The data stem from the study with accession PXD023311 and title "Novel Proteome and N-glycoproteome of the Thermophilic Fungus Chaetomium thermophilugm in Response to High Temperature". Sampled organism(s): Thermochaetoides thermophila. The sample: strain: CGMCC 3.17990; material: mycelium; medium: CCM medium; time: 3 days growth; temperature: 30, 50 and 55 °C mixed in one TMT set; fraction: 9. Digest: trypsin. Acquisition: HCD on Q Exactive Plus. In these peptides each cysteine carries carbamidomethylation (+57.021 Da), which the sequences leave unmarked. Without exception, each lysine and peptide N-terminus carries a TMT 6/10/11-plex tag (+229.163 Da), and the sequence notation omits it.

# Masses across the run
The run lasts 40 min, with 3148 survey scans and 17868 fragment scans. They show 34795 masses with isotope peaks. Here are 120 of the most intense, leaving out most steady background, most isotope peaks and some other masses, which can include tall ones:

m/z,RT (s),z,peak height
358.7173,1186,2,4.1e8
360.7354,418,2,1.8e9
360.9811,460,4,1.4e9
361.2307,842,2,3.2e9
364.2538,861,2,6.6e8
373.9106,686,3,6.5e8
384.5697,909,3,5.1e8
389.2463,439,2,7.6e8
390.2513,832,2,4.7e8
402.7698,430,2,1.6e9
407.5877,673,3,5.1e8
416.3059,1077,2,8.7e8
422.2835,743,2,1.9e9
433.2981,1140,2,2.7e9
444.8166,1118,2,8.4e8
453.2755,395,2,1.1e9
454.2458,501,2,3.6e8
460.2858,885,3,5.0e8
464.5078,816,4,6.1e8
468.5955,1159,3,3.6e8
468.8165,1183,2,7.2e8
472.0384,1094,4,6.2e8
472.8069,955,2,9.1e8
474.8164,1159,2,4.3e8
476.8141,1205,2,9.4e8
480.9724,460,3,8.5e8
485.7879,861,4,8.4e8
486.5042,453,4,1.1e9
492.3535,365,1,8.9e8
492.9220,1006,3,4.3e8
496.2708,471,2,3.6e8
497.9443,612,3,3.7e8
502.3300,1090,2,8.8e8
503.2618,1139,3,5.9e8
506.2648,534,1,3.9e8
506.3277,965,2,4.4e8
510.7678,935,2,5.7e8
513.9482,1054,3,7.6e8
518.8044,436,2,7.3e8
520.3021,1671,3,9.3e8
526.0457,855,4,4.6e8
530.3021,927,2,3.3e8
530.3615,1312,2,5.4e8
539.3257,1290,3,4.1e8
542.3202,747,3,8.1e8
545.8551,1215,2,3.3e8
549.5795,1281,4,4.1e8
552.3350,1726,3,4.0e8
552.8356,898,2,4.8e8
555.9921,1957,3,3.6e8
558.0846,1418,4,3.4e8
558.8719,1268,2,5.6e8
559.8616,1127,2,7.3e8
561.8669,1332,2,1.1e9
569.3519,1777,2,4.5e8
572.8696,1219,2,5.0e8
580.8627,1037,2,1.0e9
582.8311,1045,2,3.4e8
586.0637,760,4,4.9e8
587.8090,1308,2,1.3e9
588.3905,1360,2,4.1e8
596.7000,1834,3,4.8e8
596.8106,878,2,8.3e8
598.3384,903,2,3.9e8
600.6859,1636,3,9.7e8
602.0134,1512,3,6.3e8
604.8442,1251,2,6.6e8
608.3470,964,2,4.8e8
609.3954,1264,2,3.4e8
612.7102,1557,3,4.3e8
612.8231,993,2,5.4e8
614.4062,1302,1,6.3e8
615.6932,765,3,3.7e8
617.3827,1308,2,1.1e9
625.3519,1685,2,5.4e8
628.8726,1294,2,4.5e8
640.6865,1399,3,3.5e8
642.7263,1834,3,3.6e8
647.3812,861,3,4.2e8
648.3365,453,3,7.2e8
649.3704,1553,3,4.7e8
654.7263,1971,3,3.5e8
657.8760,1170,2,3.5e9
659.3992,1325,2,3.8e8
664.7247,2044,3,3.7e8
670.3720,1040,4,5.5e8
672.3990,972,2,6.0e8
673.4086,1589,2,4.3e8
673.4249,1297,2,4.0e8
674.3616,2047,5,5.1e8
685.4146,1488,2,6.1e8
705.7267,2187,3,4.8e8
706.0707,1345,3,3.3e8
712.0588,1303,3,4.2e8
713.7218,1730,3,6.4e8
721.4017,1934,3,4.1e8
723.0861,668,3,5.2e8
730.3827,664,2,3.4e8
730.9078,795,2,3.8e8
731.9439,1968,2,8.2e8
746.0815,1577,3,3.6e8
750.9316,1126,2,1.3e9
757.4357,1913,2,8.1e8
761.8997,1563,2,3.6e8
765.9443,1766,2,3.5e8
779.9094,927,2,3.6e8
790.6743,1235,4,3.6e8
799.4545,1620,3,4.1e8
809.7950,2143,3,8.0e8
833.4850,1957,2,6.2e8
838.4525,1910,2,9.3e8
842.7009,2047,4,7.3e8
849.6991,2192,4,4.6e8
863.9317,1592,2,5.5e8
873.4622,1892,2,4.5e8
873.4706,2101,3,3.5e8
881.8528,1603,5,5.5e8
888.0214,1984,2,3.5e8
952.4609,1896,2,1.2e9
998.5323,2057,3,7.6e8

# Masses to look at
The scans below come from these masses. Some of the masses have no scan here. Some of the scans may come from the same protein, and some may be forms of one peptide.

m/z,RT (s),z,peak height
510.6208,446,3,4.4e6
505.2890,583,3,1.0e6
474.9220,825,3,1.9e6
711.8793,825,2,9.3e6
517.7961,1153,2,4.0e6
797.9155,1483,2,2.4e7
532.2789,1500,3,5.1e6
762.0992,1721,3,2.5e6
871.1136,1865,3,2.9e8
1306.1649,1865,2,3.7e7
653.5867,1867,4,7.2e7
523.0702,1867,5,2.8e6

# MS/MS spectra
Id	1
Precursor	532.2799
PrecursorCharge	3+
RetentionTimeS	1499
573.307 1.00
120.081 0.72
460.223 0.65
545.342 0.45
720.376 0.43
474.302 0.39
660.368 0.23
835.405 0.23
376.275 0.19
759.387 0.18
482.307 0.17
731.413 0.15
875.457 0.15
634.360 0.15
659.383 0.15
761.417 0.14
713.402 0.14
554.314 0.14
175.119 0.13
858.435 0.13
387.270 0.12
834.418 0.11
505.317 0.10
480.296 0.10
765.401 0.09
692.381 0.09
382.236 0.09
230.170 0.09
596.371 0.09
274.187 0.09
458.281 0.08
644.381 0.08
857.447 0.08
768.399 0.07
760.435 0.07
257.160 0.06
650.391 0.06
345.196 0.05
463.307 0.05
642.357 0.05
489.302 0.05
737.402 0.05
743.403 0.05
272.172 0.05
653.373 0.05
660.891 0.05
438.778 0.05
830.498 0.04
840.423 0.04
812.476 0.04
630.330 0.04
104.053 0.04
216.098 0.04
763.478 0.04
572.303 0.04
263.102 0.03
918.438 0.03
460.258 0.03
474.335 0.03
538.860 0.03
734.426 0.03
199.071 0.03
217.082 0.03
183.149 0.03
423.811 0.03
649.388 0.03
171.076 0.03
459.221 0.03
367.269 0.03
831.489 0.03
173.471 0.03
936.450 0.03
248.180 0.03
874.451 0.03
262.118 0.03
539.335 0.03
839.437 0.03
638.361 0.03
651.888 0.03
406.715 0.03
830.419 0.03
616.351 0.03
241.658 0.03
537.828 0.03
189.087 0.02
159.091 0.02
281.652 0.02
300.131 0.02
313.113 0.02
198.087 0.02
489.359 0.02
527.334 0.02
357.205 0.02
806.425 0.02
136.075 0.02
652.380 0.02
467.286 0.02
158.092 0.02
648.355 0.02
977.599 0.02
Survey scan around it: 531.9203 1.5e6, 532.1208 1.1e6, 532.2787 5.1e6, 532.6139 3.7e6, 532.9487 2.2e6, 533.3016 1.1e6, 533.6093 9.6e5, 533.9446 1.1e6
Fragment assignments: 175.12 = y1; 274.19 = y2; 387.27 = y3; 474.30 = y4; 545.34 = y5; 659.38 = y6; 760.44 = y7; 875.46 = y8; 345.20 = b1; 460.22 = b2; 573.31 = b3; 720.38 = b4; 835.41 = b5; 936.45 = b6; 158.09 = y1-NH3; 257.16 = y2-NH3; 527.33 = y5-H2O; 642.36 = y6-NH3; 743.40 = y7-NH3; 857.45 = y8-H2O; 858.44 = y8-NH3; 918.44 = b6-H2O; 692.38 = a4; 189.09 = internal N[Deamidated]T-CO; 198.09 = internal TN-H2O; 199.07 = internal N[Deamidated]T-H2O; 216.10 = internal TN; 217.08 = internal N[Deamidated]T; 263.10 = internal FN[Deamidated]; 120.08 = imm. F; 230.17 = tag ion
Peptide call: DDLFN[Deamidated]TNASIVR (likely, 80%) or DDLFNTN[Deamidated]ASIVR (unlikely, 10%)
The site of the modification is ambiguous.
Source protein: Malate dehydrogenase (CTHT_0032190, G0S4Z3, Chaetomium thermophilum)

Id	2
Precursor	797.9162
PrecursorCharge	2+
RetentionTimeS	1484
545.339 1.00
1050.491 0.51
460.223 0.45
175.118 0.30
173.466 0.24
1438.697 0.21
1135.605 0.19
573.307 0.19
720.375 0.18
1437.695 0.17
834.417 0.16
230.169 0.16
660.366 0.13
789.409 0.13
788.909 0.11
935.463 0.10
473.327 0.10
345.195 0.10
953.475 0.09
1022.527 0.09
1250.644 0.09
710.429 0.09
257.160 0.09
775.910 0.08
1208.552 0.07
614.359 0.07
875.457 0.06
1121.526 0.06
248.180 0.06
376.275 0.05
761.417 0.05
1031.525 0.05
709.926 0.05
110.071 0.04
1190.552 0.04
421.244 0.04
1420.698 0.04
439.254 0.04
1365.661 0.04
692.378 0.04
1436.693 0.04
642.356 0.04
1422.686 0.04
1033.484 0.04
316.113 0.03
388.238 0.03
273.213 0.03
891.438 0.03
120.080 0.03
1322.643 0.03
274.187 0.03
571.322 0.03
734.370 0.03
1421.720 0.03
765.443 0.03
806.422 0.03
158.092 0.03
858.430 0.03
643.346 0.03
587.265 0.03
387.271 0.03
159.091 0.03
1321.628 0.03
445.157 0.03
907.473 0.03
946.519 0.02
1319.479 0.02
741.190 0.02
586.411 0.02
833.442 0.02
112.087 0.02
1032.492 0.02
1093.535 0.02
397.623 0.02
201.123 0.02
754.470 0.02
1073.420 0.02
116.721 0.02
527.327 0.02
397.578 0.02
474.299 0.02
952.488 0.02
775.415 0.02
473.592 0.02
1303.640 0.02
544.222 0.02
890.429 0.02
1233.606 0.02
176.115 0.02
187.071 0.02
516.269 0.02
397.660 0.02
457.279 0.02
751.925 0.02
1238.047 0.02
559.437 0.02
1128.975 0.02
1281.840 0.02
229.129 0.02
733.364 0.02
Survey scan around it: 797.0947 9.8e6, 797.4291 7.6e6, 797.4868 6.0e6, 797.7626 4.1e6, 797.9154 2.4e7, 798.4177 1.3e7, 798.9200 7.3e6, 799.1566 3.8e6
Fragment assignments: 175.12 = y1; 274.19 = y2; 387.27 = y3; 474.30 = y4; 545.34 = y5; 660.37 = y6; 761.42 = y7; 875.46 = y8; 1022.53 = y9; 1135.61 = y10; 1250.64 = y11; 345.20 = b1; 460.22 = b2; 573.31 = b3; 720.38 = b4; 834.42 = b5; 935.46 = b6; 1050.49 = b7; 1121.53 = b8; 1208.55 = b9; 1420.70 = b11; 158.09 = y1-NH3; 257.16 = y2-NH3; 457.28 = y4-NH3; 527.33 = y5-H2O; 642.36 = y6-H2O; 643.35 = y6-NH3; 858.43 = y8-NH3; 1233.61 = y11-NH3; 1190.55 = b9-H2O; 1303.64 = b10-H2O; 692.38 = a4; 806.42 = a5; 907.47 = a6; 1093.54 = a8; 788.91 = prec-H2O++; 789.41 = prec-NH3++; 187.07 = internal N[Deamidated]A; 201.12 = internal SI; 112.09 = imm. R-NH3; 120.08 = imm. F; 230.17 = tag ion
Peptide call: DDLFNTN[Deamidated]ASIVR (confident, 99%)
Source protein: Malate dehydrogenase (CTHT_0032190, G0S4Z3, Chaetomium thermophilum)

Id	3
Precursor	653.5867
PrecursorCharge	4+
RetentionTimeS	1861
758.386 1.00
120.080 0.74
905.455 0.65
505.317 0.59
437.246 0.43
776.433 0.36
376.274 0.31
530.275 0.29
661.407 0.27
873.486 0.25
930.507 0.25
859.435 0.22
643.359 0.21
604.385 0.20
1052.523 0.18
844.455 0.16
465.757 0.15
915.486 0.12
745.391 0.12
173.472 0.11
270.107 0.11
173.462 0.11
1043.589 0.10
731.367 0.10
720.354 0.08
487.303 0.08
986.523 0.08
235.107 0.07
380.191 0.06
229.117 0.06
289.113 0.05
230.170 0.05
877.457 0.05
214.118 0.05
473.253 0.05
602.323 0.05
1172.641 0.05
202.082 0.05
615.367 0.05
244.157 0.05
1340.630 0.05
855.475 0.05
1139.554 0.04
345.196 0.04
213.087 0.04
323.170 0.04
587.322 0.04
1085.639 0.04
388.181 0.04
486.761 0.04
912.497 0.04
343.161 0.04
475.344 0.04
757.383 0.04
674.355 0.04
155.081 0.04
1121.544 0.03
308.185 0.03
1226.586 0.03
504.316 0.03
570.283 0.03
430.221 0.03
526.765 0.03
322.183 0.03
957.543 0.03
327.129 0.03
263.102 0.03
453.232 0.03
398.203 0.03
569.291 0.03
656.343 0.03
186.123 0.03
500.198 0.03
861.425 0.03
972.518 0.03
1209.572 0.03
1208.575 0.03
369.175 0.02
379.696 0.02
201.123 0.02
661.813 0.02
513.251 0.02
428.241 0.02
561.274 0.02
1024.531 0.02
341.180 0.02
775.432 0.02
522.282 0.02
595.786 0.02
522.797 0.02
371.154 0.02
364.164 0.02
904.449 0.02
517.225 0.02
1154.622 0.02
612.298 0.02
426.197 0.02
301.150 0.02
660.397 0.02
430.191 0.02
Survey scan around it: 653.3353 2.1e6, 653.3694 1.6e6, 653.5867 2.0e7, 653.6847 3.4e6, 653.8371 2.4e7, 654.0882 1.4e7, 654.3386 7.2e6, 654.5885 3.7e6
Fragment assignments: 376.27 = y1; 505.32 = y2; 604.39 = y3; 661.41 = y4; 776.43 = y5; 873.49 = y6; 437.25 = y6++; 930.51 = y7; 465.76 = y7++; 1043.59 = y8; 1172.64 = y9; 345.20 = b1; 473.25 = b2; 530.28 = b3; 643.36 = b4; 758.39 = b5; 905.46 = b6; 1052.52 = b7; 1139.55 = b8; 1226.59 = b9; 1340.63 = b10; 487.30 = y2-H2O; 244.16 = y2-H2O++; 855.48 = y6-H2O; 428.24 = y6-H2O++; 912.50 = y7-H2O; 1154.62 = y9-H2O; 513.25 = b3-NH3; 1121.54 = b8-H2O; 1208.58 = b9-H2O; 615.37 = a4; 877.46 = a6; 1024.53 = a7; 155.08 = internal GP; 186.12 = internal NV-CO; 201.12 = internal ID-CO; 202.08 = internal SN; 213.09 = internal PN[Deamidated]; 214.12 = internal NV; 229.12 = internal ID; 235.11 = internal FS; 263.10 = internal DF; 270.11 = internal GPN[Deamidated]; 289.11 = internal SSN; 301.15 = internal SNV; 327.13 = internal GPN[Deamidated]G; 343.16 = internal NVE; 369.18 = internal PN[Deamidated]GV; 388.18 = internal SSNV; 430.19 = internal SNVE; 120.08 = imm. F; 230.17 = tag ion; 1209.57 = b9-H2O iso1
Peptide call: DQGIDFFSSNVELGPN[Deamidated]GVEK (confident, 99%)
Source protein: Malate dehydrogenase (CTHT_0032190, G0S4Z3, Chaetomium thermophilum)

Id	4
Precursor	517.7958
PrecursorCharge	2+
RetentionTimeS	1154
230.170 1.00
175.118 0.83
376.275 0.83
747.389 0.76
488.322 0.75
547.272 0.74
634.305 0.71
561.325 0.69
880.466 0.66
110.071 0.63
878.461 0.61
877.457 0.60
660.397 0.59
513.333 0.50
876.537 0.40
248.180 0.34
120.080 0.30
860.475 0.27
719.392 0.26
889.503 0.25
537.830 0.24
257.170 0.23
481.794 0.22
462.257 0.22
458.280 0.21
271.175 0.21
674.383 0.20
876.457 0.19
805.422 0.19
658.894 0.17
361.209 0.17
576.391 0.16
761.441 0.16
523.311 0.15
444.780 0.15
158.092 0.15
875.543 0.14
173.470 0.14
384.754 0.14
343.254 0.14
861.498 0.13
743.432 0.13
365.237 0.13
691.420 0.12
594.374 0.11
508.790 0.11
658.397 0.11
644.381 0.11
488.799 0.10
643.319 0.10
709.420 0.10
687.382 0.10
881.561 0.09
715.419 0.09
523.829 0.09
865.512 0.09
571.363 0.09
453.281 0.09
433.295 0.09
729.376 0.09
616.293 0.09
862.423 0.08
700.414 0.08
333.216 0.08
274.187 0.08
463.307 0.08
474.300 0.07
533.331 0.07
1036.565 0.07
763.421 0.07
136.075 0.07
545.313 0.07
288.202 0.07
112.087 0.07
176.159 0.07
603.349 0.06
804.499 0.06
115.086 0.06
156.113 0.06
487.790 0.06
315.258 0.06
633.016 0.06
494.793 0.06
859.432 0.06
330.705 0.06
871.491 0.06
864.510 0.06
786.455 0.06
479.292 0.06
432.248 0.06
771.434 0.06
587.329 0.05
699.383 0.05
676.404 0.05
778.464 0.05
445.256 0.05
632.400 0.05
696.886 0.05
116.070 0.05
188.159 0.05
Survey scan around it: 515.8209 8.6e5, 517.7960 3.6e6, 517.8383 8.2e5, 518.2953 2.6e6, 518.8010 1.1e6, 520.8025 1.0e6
Fragment assignments: 175.12 = y1; 288.20 = y2; 488.32 = y4; 603.35 = y5; 674.38 = y6; 361.21 = b1; 432.25 = b2; 547.27 = b3; 634.31 = b4; 747.39 = b5; 860.48 = b6; 158.09 = y1-NH3; 271.18 = y2-NH3; 616.29 = b4-H2O; 729.38 = b5-H2O; 333.22 = a1; 719.39 = a5; 508.79 = prec-H2O++; 112.09 = imm. R-NH3; 230.17 = tag ion
Peptide call: MADSILR (probable, 90%) or MADSLLR (unlikely, 10%)
The sequence fits with Ile and with Leu.
Source protein: Malate dehydrogenase (CTHT_0032190, G0S4Z3, Chaetomium thermophilum)

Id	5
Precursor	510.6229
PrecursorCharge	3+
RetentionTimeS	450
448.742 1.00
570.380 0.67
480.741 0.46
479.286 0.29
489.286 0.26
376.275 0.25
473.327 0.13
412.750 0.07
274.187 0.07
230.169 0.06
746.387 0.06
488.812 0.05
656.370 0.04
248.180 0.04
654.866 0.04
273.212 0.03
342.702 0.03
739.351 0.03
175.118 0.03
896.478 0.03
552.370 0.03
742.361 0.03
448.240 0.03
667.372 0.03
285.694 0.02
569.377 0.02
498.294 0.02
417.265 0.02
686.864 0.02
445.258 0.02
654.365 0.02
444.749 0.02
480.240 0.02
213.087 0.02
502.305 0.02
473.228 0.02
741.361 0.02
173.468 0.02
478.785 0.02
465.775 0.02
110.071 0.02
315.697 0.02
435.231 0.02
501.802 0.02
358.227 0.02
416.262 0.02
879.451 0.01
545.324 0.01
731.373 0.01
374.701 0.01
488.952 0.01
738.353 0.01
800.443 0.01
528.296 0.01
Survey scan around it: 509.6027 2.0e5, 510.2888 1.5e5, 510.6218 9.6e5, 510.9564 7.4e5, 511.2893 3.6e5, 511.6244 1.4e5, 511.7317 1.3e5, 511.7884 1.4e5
Fragment assignments: 376.28 = y1; 473.33 = y2; 570.38 = y3; 285.69 = y3++; 358.23 = b1; 445.26 = b2; 374.70 = b4++; 480.74 = b6++; 552.37 = y3-H2O; 528.30 = b3-CH4SO; 731.37 = b4-NH3; 896.48 = b6-CH4SO; 417.27 = a2; 489.29 = prec-CH4SO+++; 230.17 = tag ion
Peptide call: QSM[Oxidation]RPDPPK (confident, 99%)
Source protein: Translation initiation factor 4B-like protein (CTHT_0026950, G0S6U9, Chaetomium thermophilum)

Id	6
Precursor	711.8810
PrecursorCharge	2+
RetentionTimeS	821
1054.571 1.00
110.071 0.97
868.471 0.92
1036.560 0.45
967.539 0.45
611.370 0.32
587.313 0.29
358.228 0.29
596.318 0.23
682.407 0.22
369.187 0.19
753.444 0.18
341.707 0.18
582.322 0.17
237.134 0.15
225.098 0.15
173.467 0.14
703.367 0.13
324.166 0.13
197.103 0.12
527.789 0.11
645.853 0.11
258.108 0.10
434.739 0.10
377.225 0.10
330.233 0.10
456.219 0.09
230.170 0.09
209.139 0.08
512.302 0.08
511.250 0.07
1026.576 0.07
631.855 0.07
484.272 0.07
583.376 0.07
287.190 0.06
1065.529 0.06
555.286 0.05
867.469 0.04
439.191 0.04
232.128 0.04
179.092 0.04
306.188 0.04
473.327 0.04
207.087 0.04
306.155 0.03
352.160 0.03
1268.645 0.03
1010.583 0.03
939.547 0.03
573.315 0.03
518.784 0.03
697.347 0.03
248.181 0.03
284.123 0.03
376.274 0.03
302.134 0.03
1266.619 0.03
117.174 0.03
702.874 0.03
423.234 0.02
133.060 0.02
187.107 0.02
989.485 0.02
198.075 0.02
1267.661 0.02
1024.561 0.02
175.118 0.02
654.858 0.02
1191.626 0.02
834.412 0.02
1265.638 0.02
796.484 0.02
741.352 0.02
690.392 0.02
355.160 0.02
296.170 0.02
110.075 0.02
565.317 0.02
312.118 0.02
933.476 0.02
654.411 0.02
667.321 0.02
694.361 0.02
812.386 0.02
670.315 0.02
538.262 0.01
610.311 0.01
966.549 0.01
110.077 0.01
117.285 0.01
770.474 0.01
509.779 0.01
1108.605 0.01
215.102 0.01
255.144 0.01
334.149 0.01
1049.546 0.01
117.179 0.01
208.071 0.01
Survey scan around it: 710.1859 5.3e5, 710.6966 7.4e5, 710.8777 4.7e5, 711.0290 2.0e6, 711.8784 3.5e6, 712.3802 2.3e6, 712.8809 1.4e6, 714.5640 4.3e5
Fragment assignments: 133.06 = y1; 232.13 = y2; 369.19 = y3; 456.22 = y4; 555.29 = y5; 670.32 = y6; 741.35 = y7; 812.39 = y8; 1065.53 = y11; 287.19 = b1; 358.23 = b2; 512.30 = b4; 611.37 = b5; 682.41 = b6; 753.44 = b7; 868.47 = b8; 967.54 = b9; 1054.57 = b10; 1191.63 = b11; 596.32 = b11++; 645.85 = b12++; 215.10 = y2-NH3; 352.16 = y3-NH3; 439.19 = y4-NH3; 538.26 = y5-NH3; 1036.56 = b10-H2O; 587.31 = b11-H2O++; 330.23 = a2; 583.38 = a5; 654.41 = a6; 939.55 = a9; 1026.58 = a10; 702.87 = prec-H2O++; 703.37 = prec-NH3++; 187.11 = internal VS; 197.10 = internal SH-CO; 207.09 = internal SH-H2O; 209.14 = internal HV-CO; 225.10 = internal SH; 237.13 = internal HV; 258.11 = internal AAD; 284.12 = internal DVS-H2O; 302.13 = internal DVS; 306.16 = internal VSH-H2O; 324.17 = internal VSH; 423.23 = internal VSHV; 511.25 = internal PGVAAD; 110.07 = imm. H; 230.17 = tag ion
Peptide call: GAPGVAADVSHVN (confident, 99%)
Source protein: Malate dehydrogenase (CTHT_0032190, G0S4Z3, Chaetomium thermophilum)

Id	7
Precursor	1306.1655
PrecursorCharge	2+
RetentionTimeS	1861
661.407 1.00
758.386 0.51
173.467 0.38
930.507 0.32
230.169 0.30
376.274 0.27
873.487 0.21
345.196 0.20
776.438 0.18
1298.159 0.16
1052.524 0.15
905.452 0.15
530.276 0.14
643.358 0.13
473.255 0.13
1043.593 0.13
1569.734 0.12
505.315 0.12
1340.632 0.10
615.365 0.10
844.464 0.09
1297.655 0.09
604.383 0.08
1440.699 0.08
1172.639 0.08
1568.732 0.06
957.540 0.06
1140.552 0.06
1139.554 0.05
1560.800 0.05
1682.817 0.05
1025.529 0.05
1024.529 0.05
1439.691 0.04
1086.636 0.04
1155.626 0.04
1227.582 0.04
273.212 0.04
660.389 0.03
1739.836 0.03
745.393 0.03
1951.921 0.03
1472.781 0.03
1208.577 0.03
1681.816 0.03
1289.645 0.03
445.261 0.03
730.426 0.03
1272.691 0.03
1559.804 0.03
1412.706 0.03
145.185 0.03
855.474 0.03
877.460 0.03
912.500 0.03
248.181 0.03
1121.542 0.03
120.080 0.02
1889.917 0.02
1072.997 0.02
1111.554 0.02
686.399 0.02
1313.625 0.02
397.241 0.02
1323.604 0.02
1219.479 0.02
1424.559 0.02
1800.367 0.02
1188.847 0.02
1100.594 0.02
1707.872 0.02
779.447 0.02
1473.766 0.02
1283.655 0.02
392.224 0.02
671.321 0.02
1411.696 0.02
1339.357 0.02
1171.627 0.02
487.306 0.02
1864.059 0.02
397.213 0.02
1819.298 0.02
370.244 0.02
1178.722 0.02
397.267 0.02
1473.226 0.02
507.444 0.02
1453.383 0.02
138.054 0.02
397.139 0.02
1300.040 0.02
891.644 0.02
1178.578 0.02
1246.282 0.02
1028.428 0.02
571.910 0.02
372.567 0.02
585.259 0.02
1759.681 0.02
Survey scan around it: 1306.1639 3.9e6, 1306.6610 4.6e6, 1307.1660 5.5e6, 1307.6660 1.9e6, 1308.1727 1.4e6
The same neutral mass as scan 3, at another charge and at about the same time. The peaks in common include that scan's y2, y3, y4, y5, y6, y7, y8 and y9.
Fragment assignments: 376.27 = y1; 505.32 = y2; 604.38 = y3; 661.41 = y4; 776.44 = y5; 873.49 = y6; 930.51 = y7; 1043.59 = y8; 1172.64 = y9; 1472.78 = y12; 1559.80 = y13; 345.20 = b1; 473.26 = b2; 530.28 = b3; 643.36 = b4; 758.39 = b5; 905.45 = b6; 1052.52 = b7; 1139.55 = b8; 1340.63 = b10; 1439.69 = b11; 1568.73 = b12; 1681.82 = b13; 487.31 = y2-H2O; 855.47 = y6-H2O; 912.50 = y7-H2O; 1951.92 = y16-NH3; 1121.54 = b8-H2O; 1208.58 = b9-H2O; 1323.60 = b10-NH3; 445.26 = a2; 615.37 = a4; 877.46 = a6; 1024.53 = a7; 1111.55 = a8; 1411.70 = a11; 1297.66 = prec-NH3++; 120.08 = imm. F; 230.17 = tag ion; 1025.53 = a7 iso1; 1140.55 = b8 iso1; 1298.16 = prec-NH3++ iso1; 1412.71 = a11 iso1; 1440.70 = b11 iso1; 1560.80 = y13 iso1; 1682.82 = b13 iso1
Peptide call: DQGIDFFSSNVELGPN[Deamidated]GVEK (confident, 99%)
Source protein: Malate dehydrogenase (CTHT_0032190, G0S4Z3, Chaetomium thermophilum)

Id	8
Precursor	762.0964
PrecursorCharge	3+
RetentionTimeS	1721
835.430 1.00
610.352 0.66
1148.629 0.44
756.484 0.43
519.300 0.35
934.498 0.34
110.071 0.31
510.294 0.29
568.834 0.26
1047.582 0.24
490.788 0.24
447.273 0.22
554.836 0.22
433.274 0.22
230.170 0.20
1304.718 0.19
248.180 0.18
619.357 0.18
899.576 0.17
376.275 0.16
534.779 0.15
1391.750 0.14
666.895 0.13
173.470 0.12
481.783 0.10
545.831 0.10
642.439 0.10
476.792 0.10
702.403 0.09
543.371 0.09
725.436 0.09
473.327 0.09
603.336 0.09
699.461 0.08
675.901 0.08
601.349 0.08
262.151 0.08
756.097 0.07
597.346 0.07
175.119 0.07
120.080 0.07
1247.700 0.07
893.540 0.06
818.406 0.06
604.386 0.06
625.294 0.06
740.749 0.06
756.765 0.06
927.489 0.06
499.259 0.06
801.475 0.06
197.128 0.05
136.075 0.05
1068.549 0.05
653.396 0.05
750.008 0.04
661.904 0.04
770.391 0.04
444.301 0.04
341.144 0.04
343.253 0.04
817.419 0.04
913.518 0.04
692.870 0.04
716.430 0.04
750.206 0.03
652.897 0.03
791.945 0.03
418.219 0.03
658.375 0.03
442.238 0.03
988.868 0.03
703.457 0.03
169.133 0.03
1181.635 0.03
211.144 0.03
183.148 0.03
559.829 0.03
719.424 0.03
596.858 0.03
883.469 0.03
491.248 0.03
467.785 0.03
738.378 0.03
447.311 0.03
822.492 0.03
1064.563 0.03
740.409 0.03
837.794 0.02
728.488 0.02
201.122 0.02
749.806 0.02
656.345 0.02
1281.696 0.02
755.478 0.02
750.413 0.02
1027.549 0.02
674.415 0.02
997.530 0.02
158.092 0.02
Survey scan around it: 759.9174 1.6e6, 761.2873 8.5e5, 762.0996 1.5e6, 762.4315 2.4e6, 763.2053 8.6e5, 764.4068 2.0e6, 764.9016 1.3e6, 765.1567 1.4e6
Fragment assignments: 175.12 = y1; 262.15 = y2; 625.29 = y5; 738.38 = y6; 835.43 = y7; 418.22 = y7++; 934.50 = y8; 1047.58 = y9; 1148.63 = y10; 1247.70 = y11; 1304.72 = y12; 1391.75 = y13; 343.25 = b1; 444.30 = b2; 543.37 = b3; 642.44 = b4; 699.46 = b5; 756.48 = b6; 893.54 = b7; 447.27 = b7++; 490.79 = b8++; 519.30 = b9++; 568.83 = b10++; 619.36 = b11++; 675.90 = b12++; 725.44 = b13++; 158.09 = y1-NH3; 817.42 = y7-H2O; 818.41 = y7-NH3; 481.78 = b8-H2O++; 510.29 = b9-H2O++; 559.83 = b10-H2O++; 610.35 = b11-H2O++; 666.90 = b12-H2O++; 716.43 = b13-H2O++; 728.49 = a6; 756.10 = prec-H2O+++; 169.13 = internal VP-CO; 183.15 = internal PL-CO; 197.13 = internal VP; 201.12 = internal TV; 211.14 = internal PL; 110.07 = imm. H; 120.08 = imm. F; 230.17 = tag ion
Peptide call: ITVVGGHSGVTIVPLFSQ[Deamidated]SR (confident, 98%)
Source protein: Malate dehydrogenase (CTHT_0032190, G0S4Z3, Chaetomium thermophilum)

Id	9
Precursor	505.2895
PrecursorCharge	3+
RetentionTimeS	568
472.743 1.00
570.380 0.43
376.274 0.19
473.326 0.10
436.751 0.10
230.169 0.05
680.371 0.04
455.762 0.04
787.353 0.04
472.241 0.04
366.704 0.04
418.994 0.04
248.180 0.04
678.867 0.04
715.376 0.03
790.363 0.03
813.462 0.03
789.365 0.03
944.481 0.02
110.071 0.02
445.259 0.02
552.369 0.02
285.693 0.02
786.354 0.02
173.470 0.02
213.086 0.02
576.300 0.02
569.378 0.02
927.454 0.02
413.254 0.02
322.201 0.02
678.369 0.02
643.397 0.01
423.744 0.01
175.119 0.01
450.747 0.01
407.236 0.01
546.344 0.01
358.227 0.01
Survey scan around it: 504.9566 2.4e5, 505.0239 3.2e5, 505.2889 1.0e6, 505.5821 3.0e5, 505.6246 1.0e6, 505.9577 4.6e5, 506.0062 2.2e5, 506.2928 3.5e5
Against scan 5, this peptide measures about 16.00 Da lighter. Recurring here: that scan's b1, b2, y1, y2, y3 and y3++. Shifted by that mass, divided by the ion's charge: that scan's b4++ to 366.70, b6++ to 472.74.
Fragment assignments: 376.27 = y1; 473.33 = y2; 570.38 = y3; 285.69 = y3++; 358.23 = b1; 445.26 = b2; 576.30 = b3; 366.70 = b4++; 944.48 = b6; 472.74 = b6++; 552.37 = y3-H2O; 715.38 = b4-NH3; 927.45 = b6-NH3; 213.09 = internal PD; 230.17 = tag ion
Peptide call: QSMRPDPPK (confident, 99%)
Source protein: Translation initiation factor 4B-like protein (CTHT_0026950, G0S6U9, Chaetomium thermophilum)

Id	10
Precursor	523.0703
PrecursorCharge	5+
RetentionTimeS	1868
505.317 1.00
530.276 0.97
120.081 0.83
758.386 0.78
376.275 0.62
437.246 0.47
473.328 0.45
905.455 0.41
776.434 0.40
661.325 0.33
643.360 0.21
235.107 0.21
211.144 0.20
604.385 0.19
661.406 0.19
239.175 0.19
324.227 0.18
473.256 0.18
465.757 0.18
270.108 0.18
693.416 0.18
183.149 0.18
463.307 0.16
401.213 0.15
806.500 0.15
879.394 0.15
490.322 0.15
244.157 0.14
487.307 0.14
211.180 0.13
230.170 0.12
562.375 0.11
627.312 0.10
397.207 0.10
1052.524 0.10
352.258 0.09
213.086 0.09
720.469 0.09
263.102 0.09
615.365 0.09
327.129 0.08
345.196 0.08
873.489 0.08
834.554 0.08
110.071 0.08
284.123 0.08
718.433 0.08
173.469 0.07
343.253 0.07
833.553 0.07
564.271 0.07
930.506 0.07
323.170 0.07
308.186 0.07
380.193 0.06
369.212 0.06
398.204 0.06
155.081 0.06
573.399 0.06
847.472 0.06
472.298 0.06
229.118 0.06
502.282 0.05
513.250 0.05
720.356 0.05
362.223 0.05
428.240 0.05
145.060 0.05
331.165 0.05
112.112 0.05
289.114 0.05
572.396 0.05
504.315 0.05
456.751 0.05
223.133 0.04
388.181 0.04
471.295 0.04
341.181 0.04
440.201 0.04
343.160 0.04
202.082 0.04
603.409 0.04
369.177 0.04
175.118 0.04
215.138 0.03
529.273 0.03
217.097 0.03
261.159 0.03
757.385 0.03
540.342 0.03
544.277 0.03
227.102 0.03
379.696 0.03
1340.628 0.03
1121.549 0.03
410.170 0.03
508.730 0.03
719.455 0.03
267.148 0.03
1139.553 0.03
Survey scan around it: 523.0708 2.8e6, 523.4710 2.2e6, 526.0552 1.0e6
Same neutral mass as scan 7, at another charge and at about the same time. Shared peaks include scan 7's b10, y1, y2, y3, y4, y5, y6 and y7.
Fragment assignments: 376.28 = y1; 505.32 = y2; 604.39 = y3; 661.41 = y4; 776.43 = y5; 873.49 = y6; 437.25 = y6++; 930.51 = y7; 465.76 = y7++; 345.20 = b1; 473.26 = b2; 530.28 = b3; 643.36 = b4; 758.39 = b5; 905.46 = b6; 1052.52 = b7; 1139.55 = b8; 1340.63 = b10; 487.31 = y2-H2O; 244.16 = y2-H2O++; 428.24 = y6-H2O++; 456.75 = y7-H2O++; 513.25 = b3-NH3; 1121.55 = b8-H2O; 502.28 = a3; 615.37 = a4; 155.08 = internal GP; 202.08 = internal SN; 213.09 = internal PN[Deamidated]; 217.10 = internal FS-H2O; 229.12 = internal ID; 235.11 = internal FS; 263.10 = internal DF; 270.11 = internal GPN[Deamidated]; 289.11 = internal SSN; 327.13 = internal GPN[Deamidated]G; 343.16 = internal NVE; 369.18 = internal PN[Deamidated]GV; 388.18 = internal SSNV; 397.21 = internal ELGP; 410.17 = internal DFF; 120.08 = imm. F; 230.17 = tag ion
Peptide call: DQGIDFFSSNVELGPN[Deamidated]GVEK (confident, 99%)
Source protein: Malate dehydrogenase (CTHT_0032190, G0S4Z3, Chaetomium thermophilum)

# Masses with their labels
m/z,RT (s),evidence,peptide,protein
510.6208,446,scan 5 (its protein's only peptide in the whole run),QSM[Oxidation]RPDPPK,Translation initiation factor 4B-like protein (G0S6U9) (rests on one peptide)
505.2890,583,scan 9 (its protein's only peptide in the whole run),QSMRPDPPK,Translation initiation factor 4B-like protein (G0S6U9) (rests on one peptide)
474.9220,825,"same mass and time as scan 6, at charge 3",GAPGVAADVSHVN,Malate dehydrogenase (G0S4Z3)
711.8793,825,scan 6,GAPGVAADVSHVN,Malate dehydrogenase (G0S4Z3)
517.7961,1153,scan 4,MADSILR,Malate dehydrogenase (G0S4Z3)
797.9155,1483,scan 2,DDLFNTN[Deamidated]ASIVR,Malate dehydrogenase (G0S4Z3)
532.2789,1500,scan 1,DDLFN[Deamidated]TNASIVR (site uncertain),Malate dehydrogenase (G0S4Z3)
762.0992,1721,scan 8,ITVVGGHSGVTIVPLFSQ[Deamidated]SR,Malate dehydrogenase (G0S4Z3)
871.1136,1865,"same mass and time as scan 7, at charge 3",DQGIDFFSSNVELGPN[Deamidated]GVEK,Malate dehydrogenase (G0S4Z3)
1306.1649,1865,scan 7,DQGIDFFSSNVELGPN[Deamidated]GVEK,Malate dehydrogenase (G0S4Z3)
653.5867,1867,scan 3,DQGIDFFSSNVELGPN[Deamidated]GVEK,Malate dehydrogenase (G0S4Z3)
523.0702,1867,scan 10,DQGIDFFSSNVELGPN[Deamidated]GVEK,Malate dehydrogenase (G0S4Z3)

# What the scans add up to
- Scans 1, 2, 3, 4, 6, 7, 8 and 10: 5 peptides of Malate dehydrogenase (CTHT_0032190, G0S4Z3, Chaetomium thermophilum). These scans cover residues 55-67, 107-118, 190-209, 251-257 and 278-297 of its 336 residues.